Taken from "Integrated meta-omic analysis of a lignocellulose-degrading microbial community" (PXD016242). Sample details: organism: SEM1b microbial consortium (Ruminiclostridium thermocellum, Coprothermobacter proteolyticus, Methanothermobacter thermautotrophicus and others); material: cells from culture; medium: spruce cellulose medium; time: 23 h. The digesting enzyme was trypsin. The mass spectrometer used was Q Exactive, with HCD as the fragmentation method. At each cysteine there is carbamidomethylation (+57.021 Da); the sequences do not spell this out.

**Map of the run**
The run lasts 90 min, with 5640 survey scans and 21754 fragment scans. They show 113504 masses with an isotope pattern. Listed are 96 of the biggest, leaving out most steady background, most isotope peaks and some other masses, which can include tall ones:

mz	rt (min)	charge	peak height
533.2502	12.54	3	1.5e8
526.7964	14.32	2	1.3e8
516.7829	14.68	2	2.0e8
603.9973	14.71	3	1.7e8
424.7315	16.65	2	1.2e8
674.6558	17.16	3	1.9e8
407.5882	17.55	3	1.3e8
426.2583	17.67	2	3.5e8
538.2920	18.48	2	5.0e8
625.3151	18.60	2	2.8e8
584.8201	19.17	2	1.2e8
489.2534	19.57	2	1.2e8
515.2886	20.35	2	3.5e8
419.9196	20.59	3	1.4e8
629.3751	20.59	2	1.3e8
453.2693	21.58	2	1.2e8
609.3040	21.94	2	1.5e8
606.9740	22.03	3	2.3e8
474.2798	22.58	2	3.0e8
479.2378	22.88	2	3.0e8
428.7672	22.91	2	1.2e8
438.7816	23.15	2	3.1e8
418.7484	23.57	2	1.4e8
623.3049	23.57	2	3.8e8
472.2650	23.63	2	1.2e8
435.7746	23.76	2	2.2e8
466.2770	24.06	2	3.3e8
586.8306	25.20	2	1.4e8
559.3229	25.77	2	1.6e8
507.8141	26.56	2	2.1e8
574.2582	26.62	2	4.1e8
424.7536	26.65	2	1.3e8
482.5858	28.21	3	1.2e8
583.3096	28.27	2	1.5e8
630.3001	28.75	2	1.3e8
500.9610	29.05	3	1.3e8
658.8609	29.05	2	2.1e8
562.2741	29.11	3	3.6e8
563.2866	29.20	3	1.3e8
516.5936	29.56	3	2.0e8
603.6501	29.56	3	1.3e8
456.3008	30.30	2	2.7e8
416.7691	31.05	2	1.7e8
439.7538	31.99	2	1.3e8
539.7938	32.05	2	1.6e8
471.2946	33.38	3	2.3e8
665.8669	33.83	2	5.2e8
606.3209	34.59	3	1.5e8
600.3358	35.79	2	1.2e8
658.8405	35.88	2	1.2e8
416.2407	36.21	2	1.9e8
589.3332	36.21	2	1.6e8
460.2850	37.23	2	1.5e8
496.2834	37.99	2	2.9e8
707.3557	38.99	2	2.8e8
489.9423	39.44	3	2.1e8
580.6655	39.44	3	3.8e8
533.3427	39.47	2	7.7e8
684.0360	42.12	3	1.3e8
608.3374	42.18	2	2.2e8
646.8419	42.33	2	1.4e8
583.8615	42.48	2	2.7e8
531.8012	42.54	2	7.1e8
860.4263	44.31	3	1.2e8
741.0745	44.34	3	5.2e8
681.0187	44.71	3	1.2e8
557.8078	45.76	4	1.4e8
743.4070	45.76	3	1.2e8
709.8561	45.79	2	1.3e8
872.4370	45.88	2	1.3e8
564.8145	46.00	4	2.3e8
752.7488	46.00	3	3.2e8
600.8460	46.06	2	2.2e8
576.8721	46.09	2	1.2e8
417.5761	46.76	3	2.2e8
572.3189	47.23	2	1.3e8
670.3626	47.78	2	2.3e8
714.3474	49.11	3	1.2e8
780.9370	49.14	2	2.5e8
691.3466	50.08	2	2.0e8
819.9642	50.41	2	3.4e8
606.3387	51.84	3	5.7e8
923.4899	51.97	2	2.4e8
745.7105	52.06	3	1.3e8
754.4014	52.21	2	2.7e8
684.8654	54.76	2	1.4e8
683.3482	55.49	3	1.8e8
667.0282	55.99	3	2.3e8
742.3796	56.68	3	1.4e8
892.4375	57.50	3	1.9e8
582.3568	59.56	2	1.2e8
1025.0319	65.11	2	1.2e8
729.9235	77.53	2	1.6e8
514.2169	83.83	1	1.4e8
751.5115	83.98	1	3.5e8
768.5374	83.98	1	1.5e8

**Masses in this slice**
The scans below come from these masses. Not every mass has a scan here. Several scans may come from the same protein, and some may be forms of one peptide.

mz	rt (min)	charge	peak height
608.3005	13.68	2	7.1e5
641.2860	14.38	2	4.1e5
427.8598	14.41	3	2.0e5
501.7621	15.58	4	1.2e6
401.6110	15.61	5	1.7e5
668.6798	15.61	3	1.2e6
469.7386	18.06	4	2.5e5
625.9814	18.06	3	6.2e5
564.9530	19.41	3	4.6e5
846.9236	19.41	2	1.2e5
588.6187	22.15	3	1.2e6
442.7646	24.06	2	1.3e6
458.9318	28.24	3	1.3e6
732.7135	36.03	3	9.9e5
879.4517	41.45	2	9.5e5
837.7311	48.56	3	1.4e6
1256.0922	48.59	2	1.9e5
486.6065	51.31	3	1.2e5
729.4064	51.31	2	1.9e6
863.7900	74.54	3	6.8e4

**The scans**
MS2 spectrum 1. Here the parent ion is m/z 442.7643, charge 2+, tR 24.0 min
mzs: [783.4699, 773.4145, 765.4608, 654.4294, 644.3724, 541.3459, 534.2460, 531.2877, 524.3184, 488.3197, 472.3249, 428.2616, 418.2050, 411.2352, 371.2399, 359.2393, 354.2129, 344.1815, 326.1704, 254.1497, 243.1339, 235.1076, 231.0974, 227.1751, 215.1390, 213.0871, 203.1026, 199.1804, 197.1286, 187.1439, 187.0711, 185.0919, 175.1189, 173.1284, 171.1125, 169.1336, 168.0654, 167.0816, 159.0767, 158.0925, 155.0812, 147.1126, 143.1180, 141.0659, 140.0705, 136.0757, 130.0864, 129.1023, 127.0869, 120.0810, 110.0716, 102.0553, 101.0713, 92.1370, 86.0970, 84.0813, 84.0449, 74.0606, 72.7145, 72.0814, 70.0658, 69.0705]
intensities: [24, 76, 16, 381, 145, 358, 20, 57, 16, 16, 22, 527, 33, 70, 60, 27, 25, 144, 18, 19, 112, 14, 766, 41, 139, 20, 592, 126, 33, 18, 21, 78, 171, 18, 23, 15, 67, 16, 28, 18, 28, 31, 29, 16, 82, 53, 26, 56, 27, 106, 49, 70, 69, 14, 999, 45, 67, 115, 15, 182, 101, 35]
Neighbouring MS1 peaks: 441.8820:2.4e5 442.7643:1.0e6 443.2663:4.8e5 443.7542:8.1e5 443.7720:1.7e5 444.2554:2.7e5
Match: TELIGPVR (99%)
Protein: DUF3048 domain-containing protein (Cthe_0155, A3DBR7, Acetivibrio thermocellus)
Ions assigned:
imm. P: 70.0658
imm. V: 72.0814
a1: 74.0606
imm. E-H2O: 84.0449
imm. L/I: 86.0970
imm. E: 102.0553
internal-GP-CO: 127.0869
internal-IG-CO: 143.1180
internal-GP: 155.0812
y1-NH3: 158.0925
internal-PV-CO: 169.1336
internal-IG: 171.1125
y1: 175.1189
internal-PV: 197.1286
internal-LI-CO: 199.1804
a2: 203.1026
b2-H2O: 213.0871
internal-EL-CO: 215.1390
internal-LI: 227.1751
b2: 231.0974
internal-EL: 243.1339
internal-GPV: 254.1497
b3-H2O: 326.1704
b3: 344.1815
y3-NH3: 354.2129
y3: 371.2399
y4-NH3: 411.2352
y4: 428.2616
y5-NH3: 524.3184
y5: 541.3459
y6: 654.4294
y7-H2O: 765.4608
y7: 783.4699

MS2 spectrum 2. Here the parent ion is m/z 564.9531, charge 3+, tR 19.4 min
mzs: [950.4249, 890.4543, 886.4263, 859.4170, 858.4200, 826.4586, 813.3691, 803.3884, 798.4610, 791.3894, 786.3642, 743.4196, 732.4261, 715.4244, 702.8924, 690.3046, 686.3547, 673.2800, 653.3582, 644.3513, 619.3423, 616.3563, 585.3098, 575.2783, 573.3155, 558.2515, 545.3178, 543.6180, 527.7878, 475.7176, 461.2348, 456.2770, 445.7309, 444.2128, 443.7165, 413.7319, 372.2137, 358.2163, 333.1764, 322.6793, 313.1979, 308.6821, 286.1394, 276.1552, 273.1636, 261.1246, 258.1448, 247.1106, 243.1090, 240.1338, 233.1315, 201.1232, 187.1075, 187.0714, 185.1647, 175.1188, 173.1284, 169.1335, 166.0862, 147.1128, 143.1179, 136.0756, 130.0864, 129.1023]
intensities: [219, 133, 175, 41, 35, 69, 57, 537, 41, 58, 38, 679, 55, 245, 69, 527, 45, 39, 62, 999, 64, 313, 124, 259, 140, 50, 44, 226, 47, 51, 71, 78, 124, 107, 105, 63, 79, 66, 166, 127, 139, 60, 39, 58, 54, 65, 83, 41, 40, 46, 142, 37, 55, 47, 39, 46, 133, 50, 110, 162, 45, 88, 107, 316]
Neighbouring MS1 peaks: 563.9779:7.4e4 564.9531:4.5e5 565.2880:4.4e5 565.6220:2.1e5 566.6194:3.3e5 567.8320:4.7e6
Match: GVRPYAVM(ox)IDNQGEK (99%)
Protein: DUF3048 domain-containing protein (Cthe_0155, A3DBR7, Acetivibrio thermocellus)
Ions assigned:
a2: 129.1023
y1-NH3: 130.0864
imm. Y: 136.0756
y1: 147.1128
internal-GE: 187.0714
internal-NQ: 243.1090
internal-VM(ox): 247.1106
y2-H2O: 258.1448
internal-PY: 261.1246
y2: 276.1552
b3: 313.1979
b6 2+: 322.6793
y3: 333.1764
b7 2+: 372.2137
y8-CH4SO 2+: 443.7165
y4-NH3: 444.2128
b8 2+: 445.7309
y4: 461.2348
y8 2+: 475.7176
p-CH4SO 3+: 543.6180
a5: 545.3178
y5-NH3: 558.2515
b5: 573.3155
y5: 575.2783
a6: 616.3563
b6: 644.3513
y6-NH3: 673.2800
y6: 690.3046
a7: 715.4244
b7: 743.4196
y7-NH3: 786.3642
y7: 803.3884
b8-CH4SO: 826.4586
y8-CH4SO: 886.4263
b8: 890.4543
y8: 950.4249

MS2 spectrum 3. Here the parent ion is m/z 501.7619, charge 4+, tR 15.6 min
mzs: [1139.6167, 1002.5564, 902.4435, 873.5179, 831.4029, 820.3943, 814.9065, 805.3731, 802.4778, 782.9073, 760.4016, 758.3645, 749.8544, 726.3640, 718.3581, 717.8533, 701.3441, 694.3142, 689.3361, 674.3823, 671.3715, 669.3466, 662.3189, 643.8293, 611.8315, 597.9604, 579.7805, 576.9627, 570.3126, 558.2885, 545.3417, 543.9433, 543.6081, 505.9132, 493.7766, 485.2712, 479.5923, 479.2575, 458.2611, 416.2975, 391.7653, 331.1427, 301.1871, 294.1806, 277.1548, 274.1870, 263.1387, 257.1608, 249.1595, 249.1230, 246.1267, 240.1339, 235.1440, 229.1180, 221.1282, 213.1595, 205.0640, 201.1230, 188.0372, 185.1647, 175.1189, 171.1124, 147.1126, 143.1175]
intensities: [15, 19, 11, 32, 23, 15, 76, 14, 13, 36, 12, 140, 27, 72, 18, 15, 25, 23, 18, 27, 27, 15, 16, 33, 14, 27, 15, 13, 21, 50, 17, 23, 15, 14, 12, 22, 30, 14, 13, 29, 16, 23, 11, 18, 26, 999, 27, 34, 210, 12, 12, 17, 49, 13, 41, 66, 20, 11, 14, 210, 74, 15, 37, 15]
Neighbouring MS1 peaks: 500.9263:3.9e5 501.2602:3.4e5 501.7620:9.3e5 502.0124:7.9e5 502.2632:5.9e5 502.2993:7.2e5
Match: IVYINDM(ox)HEAKEEIRK (99%)
Protein: Dihydropteroate synthase (Cthe_2581, A3DIK2, Acetivibrio thermocellus)
Ions assigned:
y1: 147.1126
a2: 185.1647
b2: 213.1595
y3: 416.2975
y12 3+: 505.9132
y13 3+: 543.6081
y13 3+ isotope: 543.9433
y4: 545.3417
y9 2+: 570.3126
y14 3+: 597.9604
y10-CH4SO 2+: 611.8315
y10 2+: 643.8293
y11-CH4SO 2+: 669.3466
y5: 674.3823
y11 2+: 701.3441
y12-CH4SO 2+: 726.3640
y12-NH3 2+: 749.8544
y12 2+: 758.3645
y13-CH4SO 2+: 782.9073
y6: 802.4778
y13 2+: 814.9065
y7: 873.5179
y8: 1002.5564
y9: 1139.6167

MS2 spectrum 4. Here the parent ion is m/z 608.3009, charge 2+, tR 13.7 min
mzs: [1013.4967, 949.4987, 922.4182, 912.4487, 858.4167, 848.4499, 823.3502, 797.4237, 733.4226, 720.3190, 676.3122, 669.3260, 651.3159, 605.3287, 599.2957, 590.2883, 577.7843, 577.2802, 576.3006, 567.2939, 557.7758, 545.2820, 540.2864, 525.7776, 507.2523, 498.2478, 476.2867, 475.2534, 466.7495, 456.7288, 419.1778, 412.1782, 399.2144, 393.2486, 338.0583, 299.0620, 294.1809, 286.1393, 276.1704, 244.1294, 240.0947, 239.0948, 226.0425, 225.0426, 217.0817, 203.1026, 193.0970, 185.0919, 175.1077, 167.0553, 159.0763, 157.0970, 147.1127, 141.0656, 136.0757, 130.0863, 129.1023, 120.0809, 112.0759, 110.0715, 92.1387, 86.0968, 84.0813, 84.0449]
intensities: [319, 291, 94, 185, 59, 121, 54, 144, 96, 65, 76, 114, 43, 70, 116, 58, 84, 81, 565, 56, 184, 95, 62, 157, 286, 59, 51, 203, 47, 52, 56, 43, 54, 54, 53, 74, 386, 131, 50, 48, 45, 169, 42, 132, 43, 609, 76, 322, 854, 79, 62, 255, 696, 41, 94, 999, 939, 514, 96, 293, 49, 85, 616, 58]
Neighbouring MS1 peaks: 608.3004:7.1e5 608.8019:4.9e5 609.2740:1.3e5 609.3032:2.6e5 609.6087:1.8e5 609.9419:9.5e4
Match: TTTDKEM(ox)VFK (99%)
Protein: DUF3048 domain-containing protein (Cthe_0155, A3DBR7, Acetivibrio thermocellus)
Ions assigned:
imm. E-H2O: 84.0449
imm. K-NH3: 84.0813
imm. F: 120.0809
y1-H2O: 129.1023
y1-NH3: 130.0863
y1: 147.1127
a2: 175.1077
b2-H2O: 185.0919
b2: 203.1026
internal-TD: 217.0817
internal-DK: 244.1294
y2-H2O: 276.1704
b3-H2O: 286.1393
y2: 294.1809
y3: 393.2486
y6 2+: 399.2144
b7 2+: 412.1782
b4: 419.1778
y7 2+: 456.7288
y8-CH4SO 2+: 475.2534
y4-CH4SO: 476.2867
y8-H2O 2+: 498.2478
y8 2+: 507.2523
y9-CH4SO 2+: 525.7776
y4: 540.2864
y9 2+: 557.7758
p-CH4SO 2+: 576.3006
p-H2O 2+: 599.2957
y5-CH4SO: 605.3287
y5-H2O: 651.3159
y5: 669.3260
b6: 676.3122
y6-CH4SO: 733.4226
y6: 797.4237
b7: 823.3502
y7-CH4SO: 848.4499
b8-CH4SO: 858.4167
y7: 912.4487
b8: 922.4182
y8-CH4SO: 949.4987
y8: 1013.4967

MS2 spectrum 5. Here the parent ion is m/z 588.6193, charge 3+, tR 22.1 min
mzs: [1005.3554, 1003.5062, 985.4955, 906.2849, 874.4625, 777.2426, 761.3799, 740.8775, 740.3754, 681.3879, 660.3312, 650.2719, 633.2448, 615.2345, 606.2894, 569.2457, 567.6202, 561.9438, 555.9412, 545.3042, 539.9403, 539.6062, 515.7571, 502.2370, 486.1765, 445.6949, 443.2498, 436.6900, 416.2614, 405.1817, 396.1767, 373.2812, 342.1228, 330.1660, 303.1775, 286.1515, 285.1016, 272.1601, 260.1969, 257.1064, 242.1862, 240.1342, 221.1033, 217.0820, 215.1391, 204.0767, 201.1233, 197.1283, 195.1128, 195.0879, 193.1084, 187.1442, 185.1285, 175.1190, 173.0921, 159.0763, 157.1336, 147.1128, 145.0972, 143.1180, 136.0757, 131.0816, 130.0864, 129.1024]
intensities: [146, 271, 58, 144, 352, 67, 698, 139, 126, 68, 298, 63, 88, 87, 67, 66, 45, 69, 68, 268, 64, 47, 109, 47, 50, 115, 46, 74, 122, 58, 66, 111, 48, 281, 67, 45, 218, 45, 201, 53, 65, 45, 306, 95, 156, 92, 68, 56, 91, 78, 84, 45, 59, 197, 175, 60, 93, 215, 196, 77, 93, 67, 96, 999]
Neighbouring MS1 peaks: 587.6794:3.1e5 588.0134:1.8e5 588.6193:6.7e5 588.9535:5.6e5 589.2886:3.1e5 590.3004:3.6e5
Match: M(ox)HGGSFKEITDEIQR (99%)
Protein: Dihydropteroate synthase (Cthe_2581, A3DIK2, Acetivibrio thermocellus)
Ions assigned:
y1: 175.1190
b2-CH4SO: 221.1033
a2: 257.1064
b2: 285.1016
y2-NH3: 286.1515
y2: 303.1775
internal-ITD: 330.1660
b3: 342.1228
y3: 416.2614
b8-H2O 2+: 436.6900
b8 2+: 445.6949
b5: 486.1765
b9 2+: 502.2370
y14 3+: 539.6062
y14 3+ isotope: 539.9403
y4: 545.3042
b6-CH4SO: 569.2457
b6-H2O: 615.2345
b6: 633.2448
y5: 660.3312
y13 2+: 740.3754
y13 2+ isotope: 740.8775
y6: 761.3799
y7: 874.4625
y8-H2O: 985.4955
y8: 1003.5062

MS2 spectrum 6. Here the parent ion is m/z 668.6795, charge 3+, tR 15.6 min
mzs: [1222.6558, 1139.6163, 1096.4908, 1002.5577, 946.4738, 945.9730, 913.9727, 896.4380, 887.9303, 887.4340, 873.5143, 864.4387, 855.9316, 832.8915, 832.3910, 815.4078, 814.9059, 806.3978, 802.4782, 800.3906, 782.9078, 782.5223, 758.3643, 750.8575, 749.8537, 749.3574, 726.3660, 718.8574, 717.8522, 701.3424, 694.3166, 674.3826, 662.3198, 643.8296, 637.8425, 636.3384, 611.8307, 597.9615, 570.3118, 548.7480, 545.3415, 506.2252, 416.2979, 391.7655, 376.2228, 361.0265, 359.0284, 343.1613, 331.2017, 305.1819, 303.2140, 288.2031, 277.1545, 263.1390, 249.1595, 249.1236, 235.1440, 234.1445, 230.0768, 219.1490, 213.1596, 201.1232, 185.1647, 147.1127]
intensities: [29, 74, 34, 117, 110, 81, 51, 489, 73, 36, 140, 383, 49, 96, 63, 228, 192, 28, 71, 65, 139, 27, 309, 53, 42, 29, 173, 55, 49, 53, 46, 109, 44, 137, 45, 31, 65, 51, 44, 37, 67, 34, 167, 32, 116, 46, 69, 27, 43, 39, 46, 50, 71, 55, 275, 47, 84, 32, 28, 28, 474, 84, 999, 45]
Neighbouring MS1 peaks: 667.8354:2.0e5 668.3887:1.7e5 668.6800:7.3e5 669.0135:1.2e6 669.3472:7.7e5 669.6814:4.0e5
The same neutral mass as scan 3, at another charge and at about the same time. The peaks in common include that scan's y8, y9, y9 2+, y10 2+, y11 2+, y12 2+, y13 2+ and y14 3+.
Match: IVYINDM(ox)HEAKEEIRK (99%)
Protein: Dihydropteroate synthase (Cthe_2581, A3DIK2, Acetivibrio thermocellus)
Ions assigned:
y1: 147.1127
a2: 185.1647
b2: 213.1596
internal-ND: 230.0768
internal-VY-CO: 235.1440
internal-YI-CO: 249.1595
internal-VY: 263.1390
internal-YI: 277.1545
y2: 303.2140
internal-IND: 343.1613
b3: 376.2228
y3: 416.2979
internal-YIND: 506.2252
y4: 545.3415
y9 2+: 570.3118
y14 3+: 597.9615
y10-CH4SO 2+: 611.8307
y10 2+: 643.8296
y5: 674.3826
y11 2+: 701.3424
y12-CH4SO 2+: 726.3660
y12-H2O 2+: 749.3574
y12-NH3 2+: 749.8537
y12 2+: 758.3643
y13-CH4SO 2+: 782.9078
y6: 802.4782
y13-NH3 2+: 806.3978
y13 2+: 814.9059
y13 2+ isotope: 815.4078
y14-CH4SO 2+: 864.4387
y7: 873.5143
y14-H2O 2+: 887.4340
y14-NH3 2+: 887.9303
y14 2+: 896.4380
y15-CH4SO 2+: 913.9727
y15 2+: 945.9730
y15 2+ isotope: 946.4738
y8: 1002.5577
y9: 1139.6163
y10-CH4SO: 1222.6558

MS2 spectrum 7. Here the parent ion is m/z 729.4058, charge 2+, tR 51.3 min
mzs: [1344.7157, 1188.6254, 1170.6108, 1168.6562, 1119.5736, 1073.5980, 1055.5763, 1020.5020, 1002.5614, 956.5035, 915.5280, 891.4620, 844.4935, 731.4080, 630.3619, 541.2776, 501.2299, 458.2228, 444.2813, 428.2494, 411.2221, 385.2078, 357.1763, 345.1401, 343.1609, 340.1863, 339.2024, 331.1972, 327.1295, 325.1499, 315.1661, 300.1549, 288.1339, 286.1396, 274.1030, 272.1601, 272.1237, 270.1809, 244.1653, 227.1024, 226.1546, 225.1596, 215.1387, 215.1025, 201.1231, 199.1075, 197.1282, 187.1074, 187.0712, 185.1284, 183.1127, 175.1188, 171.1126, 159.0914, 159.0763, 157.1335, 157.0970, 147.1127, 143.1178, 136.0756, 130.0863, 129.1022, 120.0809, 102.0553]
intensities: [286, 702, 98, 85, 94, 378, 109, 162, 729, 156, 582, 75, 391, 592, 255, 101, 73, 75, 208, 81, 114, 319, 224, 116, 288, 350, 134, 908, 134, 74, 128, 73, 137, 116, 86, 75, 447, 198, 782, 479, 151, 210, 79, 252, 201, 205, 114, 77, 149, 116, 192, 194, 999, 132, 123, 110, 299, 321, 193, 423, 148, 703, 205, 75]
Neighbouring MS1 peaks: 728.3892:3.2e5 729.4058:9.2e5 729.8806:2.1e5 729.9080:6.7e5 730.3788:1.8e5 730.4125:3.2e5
Match: IGVDASAITWLSPK (99%)
Protein: Dihydropteroate synthase (Cthe_2581, A3DIK2, Acetivibrio thermocellus)
Ions assigned:
y1-H2O: 129.1022
y1-NH3: 130.0863
a2: 143.1178
y1: 147.1127
internal-GV: 157.0970
internal-AI-CO: 157.1335
internal-AS: 159.0763
imm. W: 159.0914
b2: 171.1126
internal-LS-H2O: 183.1127
internal-AI: 185.1284
internal-DA: 187.0712
internal-VD-CO: 187.1074
internal-IT-H2O: 197.1282
internal-LS: 201.1231
internal-VD: 215.1025
internal-IT: 215.1387
y2-H2O: 226.1546
y2: 244.1653
b3: 270.1809
internal-GVD: 272.1237
internal-SAI: 272.1601
internal-DAS: 274.1030
internal-VDA: 286.1396
internal-TW: 288.1339
y3: 331.1972
internal-GVDA: 343.1609
internal-DASA: 345.1401
b4: 385.2078
y4: 444.2813
y5: 630.3619
y6: 731.4080
y7: 844.4935
y8: 915.5280
y9: 1002.5614
y10: 1073.5980
y11-H2O: 1170.6108
y11: 1188.6254
y13: 1344.7157

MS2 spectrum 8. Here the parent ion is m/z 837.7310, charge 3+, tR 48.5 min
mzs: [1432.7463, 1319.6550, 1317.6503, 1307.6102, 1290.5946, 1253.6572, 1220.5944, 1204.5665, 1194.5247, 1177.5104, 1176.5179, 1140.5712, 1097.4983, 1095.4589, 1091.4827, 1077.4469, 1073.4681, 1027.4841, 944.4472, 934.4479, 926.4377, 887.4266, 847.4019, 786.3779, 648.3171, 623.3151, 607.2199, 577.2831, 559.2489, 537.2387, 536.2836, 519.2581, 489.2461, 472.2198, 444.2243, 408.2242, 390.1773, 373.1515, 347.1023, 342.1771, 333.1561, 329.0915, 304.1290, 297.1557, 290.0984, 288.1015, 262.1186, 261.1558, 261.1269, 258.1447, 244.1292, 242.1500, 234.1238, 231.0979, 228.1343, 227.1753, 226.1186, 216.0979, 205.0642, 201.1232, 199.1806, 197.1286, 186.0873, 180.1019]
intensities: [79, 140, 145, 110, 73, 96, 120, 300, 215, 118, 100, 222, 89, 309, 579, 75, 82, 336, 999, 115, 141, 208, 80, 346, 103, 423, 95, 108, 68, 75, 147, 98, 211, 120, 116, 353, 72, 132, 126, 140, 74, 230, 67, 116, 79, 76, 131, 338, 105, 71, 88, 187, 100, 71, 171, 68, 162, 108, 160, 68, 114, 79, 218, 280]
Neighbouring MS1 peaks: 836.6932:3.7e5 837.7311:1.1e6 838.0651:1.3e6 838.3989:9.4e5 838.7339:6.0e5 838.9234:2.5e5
Match: GVANFSTESSDVLLM(ox)GTYSQFNK (99%)
Protein: Dihydropteroate synthase (Cthe_2581, A3DIK2, Acetivibrio thermocellus)
Ions assigned:
internal-AN: 186.0873
internal-LL-CO: 199.1806
internal-M(ox)G: 205.0642
internal-SQ: 216.0979
internal-LL: 227.1753
b3: 228.1343
internal-TE: 231.0979
internal-NF-CO: 234.1238
y2-NH3: 244.1292
internal-LM(ox): 261.1269
y2: 261.1558
internal-NF: 262.1186
internal-SSD: 290.0984
internal-ANF: 333.1561
b4: 342.1771
internal-QFN: 390.1773
y3: 408.2242
b5-NH3: 472.2198
b5: 489.2461
y4-NH3: 519.2581
y4: 536.2836
y9-H2O 2+: 537.2387
b6-NH3: 559.2489
y5: 623.3151
y6: 786.3779
y7: 887.4266
y8-H2O: 926.4377
y8: 944.4472
y9-CH4SO: 1027.4841
y9-H2O: 1073.4681
b11-H2O: 1077.4469
y9: 1091.4827
b11: 1095.4589
y10-CH4SO: 1140.5712
b12-H2O: 1176.5179
b12-NH3: 1177.5104
b12: 1194.5247
y10: 1204.5665
y11-CH4SO: 1253.6572
b13-NH3: 1290.5946
b13: 1307.6102
y11: 1317.6503

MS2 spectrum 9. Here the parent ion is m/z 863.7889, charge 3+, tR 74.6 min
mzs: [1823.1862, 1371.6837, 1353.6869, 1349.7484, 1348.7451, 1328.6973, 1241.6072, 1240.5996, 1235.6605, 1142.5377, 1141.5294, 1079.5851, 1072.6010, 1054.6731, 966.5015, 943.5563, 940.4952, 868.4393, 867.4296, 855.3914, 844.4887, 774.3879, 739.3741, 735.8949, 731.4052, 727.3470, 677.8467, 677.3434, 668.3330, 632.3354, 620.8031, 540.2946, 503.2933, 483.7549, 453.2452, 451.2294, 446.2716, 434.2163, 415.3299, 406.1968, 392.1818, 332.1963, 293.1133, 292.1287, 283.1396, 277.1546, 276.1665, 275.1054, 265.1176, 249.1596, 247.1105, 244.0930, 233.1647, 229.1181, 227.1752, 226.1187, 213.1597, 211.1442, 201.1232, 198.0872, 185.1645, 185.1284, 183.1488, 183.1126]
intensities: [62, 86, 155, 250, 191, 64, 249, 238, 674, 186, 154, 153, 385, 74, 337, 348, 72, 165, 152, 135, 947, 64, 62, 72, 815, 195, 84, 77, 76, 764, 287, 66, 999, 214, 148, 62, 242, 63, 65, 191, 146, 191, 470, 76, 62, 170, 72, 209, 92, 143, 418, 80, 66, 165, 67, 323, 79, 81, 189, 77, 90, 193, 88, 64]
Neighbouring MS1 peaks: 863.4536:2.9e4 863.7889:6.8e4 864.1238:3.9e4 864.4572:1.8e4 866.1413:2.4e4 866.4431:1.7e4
Match: CLPQ(deam)GGLSQAQVIYEVIVEGGITR selected as M+1 (85%) / none of these (15%)
Protein: DUF3048 domain-containing protein (Cthe_0155, A3DBR7, Acetivibrio thermocellus)
Ions assigned:
internal-LS-H2O: 183.1126
internal-LP-CO: 183.1488
internal-VI-CO: 185.1645
internal-LS: 201.1232
internal-LP: 211.1442
internal-VI: 213.1597
internal-EV: 229.1181
internal-Q(deam)GG: 244.0930
internal-IY-CO: 249.1596
internal-YE-CO: 265.1176
y2: 276.1665
internal-IY: 277.1546
internal-YE: 293.1133
internal-YEV: 392.1818
internal-IYE: 406.1968
y4: 446.2716
y5: 503.2933
y6: 632.3354
b7: 727.3470
y7: 731.4052
y8: 844.4887
y9: 943.5563
y10: 1072.6010
b11: 1141.5294
b11 isotope: 1142.5377
y11: 1235.6605
b12: 1240.5996
b12 isotope: 1241.6072
y12: 1348.7451
y12 isotope: 1349.7484
b13: 1353.6869

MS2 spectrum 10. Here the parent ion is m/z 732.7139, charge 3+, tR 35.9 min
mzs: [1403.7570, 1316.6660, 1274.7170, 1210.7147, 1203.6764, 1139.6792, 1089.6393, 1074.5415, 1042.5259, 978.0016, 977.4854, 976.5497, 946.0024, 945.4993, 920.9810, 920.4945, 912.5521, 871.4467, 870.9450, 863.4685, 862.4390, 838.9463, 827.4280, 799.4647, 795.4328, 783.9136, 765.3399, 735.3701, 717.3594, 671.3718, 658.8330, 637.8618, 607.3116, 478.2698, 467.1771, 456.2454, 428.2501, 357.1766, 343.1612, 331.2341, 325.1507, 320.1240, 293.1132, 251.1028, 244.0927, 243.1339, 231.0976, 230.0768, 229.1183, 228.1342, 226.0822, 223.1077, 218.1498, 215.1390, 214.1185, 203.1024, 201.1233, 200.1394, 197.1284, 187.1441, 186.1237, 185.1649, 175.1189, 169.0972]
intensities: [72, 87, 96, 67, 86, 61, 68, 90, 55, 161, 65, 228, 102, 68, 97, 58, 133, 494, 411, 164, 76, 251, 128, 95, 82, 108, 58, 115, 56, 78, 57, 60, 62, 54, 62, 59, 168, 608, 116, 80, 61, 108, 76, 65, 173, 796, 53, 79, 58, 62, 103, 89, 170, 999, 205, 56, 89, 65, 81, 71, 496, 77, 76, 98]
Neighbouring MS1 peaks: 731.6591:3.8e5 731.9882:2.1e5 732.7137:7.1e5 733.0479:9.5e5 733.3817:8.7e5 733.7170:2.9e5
Match: LENVSSYEANILKQEM(ox)LAK (99%)
Protein: Dihydropteroate synthase (Cthe_2581, A3DIK2, Acetivibrio thermocellus)
Ions assigned:
internal-NV-CO: 186.1237
y2-H2O: 200.1394
y2-NH3: 201.1233
internal-NV: 214.1185
a2: 215.1390
y2: 218.1498
internal-SY-CO: 223.1077
internal-EN-H2O: 226.0822
internal-NI: 228.1342
b2: 243.1339
internal-EN: 244.0927
internal-SY: 251.1028
internal-YE: 293.1132
internal-ENV-H2O: 325.1507
y3: 331.2341
internal-ENV: 343.1612
b3: 357.1766
a4: 428.2501
b4: 456.2454
internal-SSYE: 467.1771
y4: 478.2698
y5: 607.3116
y11 2+: 637.8618
y6-CH4SO: 671.3718
y6-H2O: 717.3594
y6: 735.3701
y13 2+: 783.9136
y14-CH4SO 2+: 795.4328
y7-CH4SO: 799.4647
y14 2+: 827.4280
y15-CH4SO 2+: 838.9463
y15-NH3 2+: 862.4390
y7: 863.4685
y15 2+: 870.9450
y15 2+ isotope: 871.4467
y8-CH4SO: 912.5521
y8: 976.5497
y9: 1089.6393
y10-CH4SO: 1139.6792
y10: 1203.6764
y11-CH4SO: 1210.7147
y11: 1274.7170
y12: 1403.7570

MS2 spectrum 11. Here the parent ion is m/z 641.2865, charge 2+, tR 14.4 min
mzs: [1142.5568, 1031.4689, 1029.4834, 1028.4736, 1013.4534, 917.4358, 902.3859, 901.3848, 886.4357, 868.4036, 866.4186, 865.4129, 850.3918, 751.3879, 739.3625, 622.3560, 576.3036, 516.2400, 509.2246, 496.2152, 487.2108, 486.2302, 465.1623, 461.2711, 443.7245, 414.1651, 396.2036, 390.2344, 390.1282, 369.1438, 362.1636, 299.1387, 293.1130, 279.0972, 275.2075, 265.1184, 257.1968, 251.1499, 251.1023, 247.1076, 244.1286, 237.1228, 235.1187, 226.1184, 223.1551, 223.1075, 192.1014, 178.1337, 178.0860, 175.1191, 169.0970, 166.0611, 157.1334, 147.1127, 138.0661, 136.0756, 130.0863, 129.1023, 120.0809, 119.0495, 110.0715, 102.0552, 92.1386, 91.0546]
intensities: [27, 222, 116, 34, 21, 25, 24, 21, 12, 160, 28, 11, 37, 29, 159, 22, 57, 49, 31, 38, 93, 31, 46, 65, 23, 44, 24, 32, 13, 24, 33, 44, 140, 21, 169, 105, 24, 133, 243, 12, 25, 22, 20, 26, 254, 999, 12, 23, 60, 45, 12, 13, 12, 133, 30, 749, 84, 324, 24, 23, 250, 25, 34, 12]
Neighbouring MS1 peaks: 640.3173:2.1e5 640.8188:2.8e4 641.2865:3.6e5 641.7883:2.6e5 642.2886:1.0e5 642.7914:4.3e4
Match: SYYEYDADKK (99%)
Protein: DUF3048 domain-containing protein (Cthe_0155, A3DBR7, Acetivibrio thermocellus)
Ions assigned:
imm. E: 102.0552
y1-H2O: 129.1023
y1-NH3: 130.0863
imm. Y: 136.0756
y1: 147.1127
a2: 223.1075
internal-DK: 244.1286
b2: 251.1023
y2-H2O: 257.1968
internal-YE-CO: 265.1184
y2: 275.2075
internal-YD: 279.0972
internal-YE: 293.1130
y3: 390.2344
b3: 414.1651
y4: 461.2711
internal-YDAD: 465.1623
y8 2+: 516.2400
y5: 576.3036
y6: 739.3625
y7-H2O: 850.3918
y7: 868.4036
y8-H2O: 1013.4534
y8: 1031.4689

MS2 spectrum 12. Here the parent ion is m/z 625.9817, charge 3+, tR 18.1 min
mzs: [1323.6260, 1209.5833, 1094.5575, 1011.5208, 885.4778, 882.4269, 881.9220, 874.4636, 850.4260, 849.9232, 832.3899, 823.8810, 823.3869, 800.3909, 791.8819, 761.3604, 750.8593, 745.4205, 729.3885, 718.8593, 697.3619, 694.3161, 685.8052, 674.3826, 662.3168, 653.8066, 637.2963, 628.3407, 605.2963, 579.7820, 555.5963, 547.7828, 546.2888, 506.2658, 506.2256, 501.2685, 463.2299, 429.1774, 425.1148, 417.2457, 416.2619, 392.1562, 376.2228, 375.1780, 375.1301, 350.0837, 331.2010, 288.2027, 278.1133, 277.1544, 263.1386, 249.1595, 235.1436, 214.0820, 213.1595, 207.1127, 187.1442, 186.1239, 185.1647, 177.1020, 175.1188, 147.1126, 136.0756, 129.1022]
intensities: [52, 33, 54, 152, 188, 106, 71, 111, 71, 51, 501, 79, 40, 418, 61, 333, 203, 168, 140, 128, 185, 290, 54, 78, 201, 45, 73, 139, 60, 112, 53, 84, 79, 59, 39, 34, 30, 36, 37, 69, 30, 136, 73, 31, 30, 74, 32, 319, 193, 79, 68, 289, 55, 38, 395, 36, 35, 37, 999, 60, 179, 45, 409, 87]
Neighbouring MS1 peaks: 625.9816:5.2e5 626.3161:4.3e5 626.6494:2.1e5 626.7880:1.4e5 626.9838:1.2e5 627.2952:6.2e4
Relative to scan 6, the neutral mass is about 128.09 Da lighter. Recurring here: that scan's b2 and b3. Shifted by that mass: that scan's y2 to 175.1188 (y1 here), y3 to 288.2027 (y2 here), y4 to 417.2457 (y3 here), y5 to 546.2888 (y4 here), y6 to 674.3826 (y5 here).
Match: IVYINDM(ox)HEAKEEIR (99%)
Protein: Dihydropteroate synthase (Cthe_2581, A3DIK2, Acetivibrio thermocellus)
Ions assigned:
imm. Y: 136.0756
y1: 175.1188
a2: 185.1647
b2: 213.1595
internal-VY-CO: 235.1436
internal-YI-CO: 249.1595
internal-VY: 263.1386
internal-YI: 277.1544
y2: 288.2027
b3: 376.2228
y3: 417.2457
internal-YIND: 506.2256
y8 2+: 506.2658
y4: 546.2888
y9-CH4SO 2+: 547.7828
y9 2+: 579.7820
y10-CH4SO 2+: 605.2963
y10 2+: 637.2963
y11-CH4SO 2+: 662.3168
y5: 674.3826
y11-NH3 2+: 685.8052
y11 2+: 694.3161
y12-CH4SO 2+: 718.8593
y6: 745.4205
y12 2+: 750.8593
y13-CH4SO 2+: 800.3909
y13-H2O 2+: 823.3869
y13-NH3 2+: 823.8810
y13 2+: 832.3899
y14-CH4SO 2+: 849.9232
y14-CH4SO 2+ isotope: 850.4260
y7: 874.4636
y14 2+: 881.9220
y14 2+ isotope: 882.4269
y8: 1011.5208
y9-CH4SO: 1094.5575
y10-CH4SO: 1209.5833
y11-CH4SO: 1323.6260

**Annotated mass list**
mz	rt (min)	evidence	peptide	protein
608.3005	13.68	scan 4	TTTDKEM(ox)VFK	DUF3048 domain-containing protein (A3DBR7)
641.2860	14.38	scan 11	SYYEYDADKK	DUF3048 domain-containing protein (A3DBR7)
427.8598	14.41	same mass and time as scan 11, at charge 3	SYYEYDADKK	DUF3048 domain-containing protein (A3DBR7)
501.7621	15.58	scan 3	IVYINDM(ox)HEAKEEIRK	Dihydropteroate synthase (A3DIK2)
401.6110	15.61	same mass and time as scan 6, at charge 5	IVYINDM(ox)HEAKEEIRK	Dihydropteroate synthase (A3DIK2)
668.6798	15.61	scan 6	IVYINDM(ox)HEAKEEIRK	Dihydropteroate synthase (A3DIK2)
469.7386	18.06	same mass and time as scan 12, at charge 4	IVYINDM(ox)HEAKEEIR	Dihydropteroate synthase (A3DIK2)
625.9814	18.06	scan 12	IVYINDM(ox)HEAKEEIR	Dihydropteroate synthase (A3DIK2)
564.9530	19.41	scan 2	GVRPYAVM(ox)IDNQGEK	DUF3048 domain-containing protein (A3DBR7)
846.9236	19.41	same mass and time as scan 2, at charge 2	GVRPYAVM(ox)IDNQGEK	DUF3048 domain-containing protein (A3DBR7)
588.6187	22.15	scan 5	M(ox)HGGSFKEITDEIQR	Dihydropteroate synthase (A3DIK2)
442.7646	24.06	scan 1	TELIGPVR	DUF3048 domain-containing protein (A3DBR7)
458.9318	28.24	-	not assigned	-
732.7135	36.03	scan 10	LENVSSYEANILKQEM(ox)LAK	Dihydropteroate synthase (A3DIK2)
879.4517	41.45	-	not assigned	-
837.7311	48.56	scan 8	GVANFSTESSDVLLM(ox)GTYSQFNK	Dihydropteroate synthase (A3DIK2)
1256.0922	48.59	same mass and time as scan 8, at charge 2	GVANFSTESSDVLLM(ox)GTYSQFNK	Dihydropteroate synthase (A3DIK2)
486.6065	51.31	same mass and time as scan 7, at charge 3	IGVDASAITWLSPK	Dihydropteroate synthase (A3DIK2)
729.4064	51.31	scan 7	IGVDASAITWLSPK	Dihydropteroate synthase (A3DIK2)
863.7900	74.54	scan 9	CLPQ(deam)GGLSQAQVIYEVIVEGGITR selected as M+1	DUF3048 domain-containing protein (A3DBR7)

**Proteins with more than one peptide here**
- Scans 1, 2, 4, 9 and 11: 5 peptides of DUF3048 domain-containing protein (Cthe_0155, A3DBR7, Acetivibrio thermocellus). These scans cover residues 71-109, 119-126, 202-211 and 238-247 of its 353 residues.
- Scans 3, 5, 6, 7, 8, 10 and 12: 6 peptides of Dihydropteroate synthase (Cthe_2581, A3DIK2, Acetivibrio thermocellus). These scans cover residues 6-35, 43-61, 70-92 and 99-113 of its 393 residues.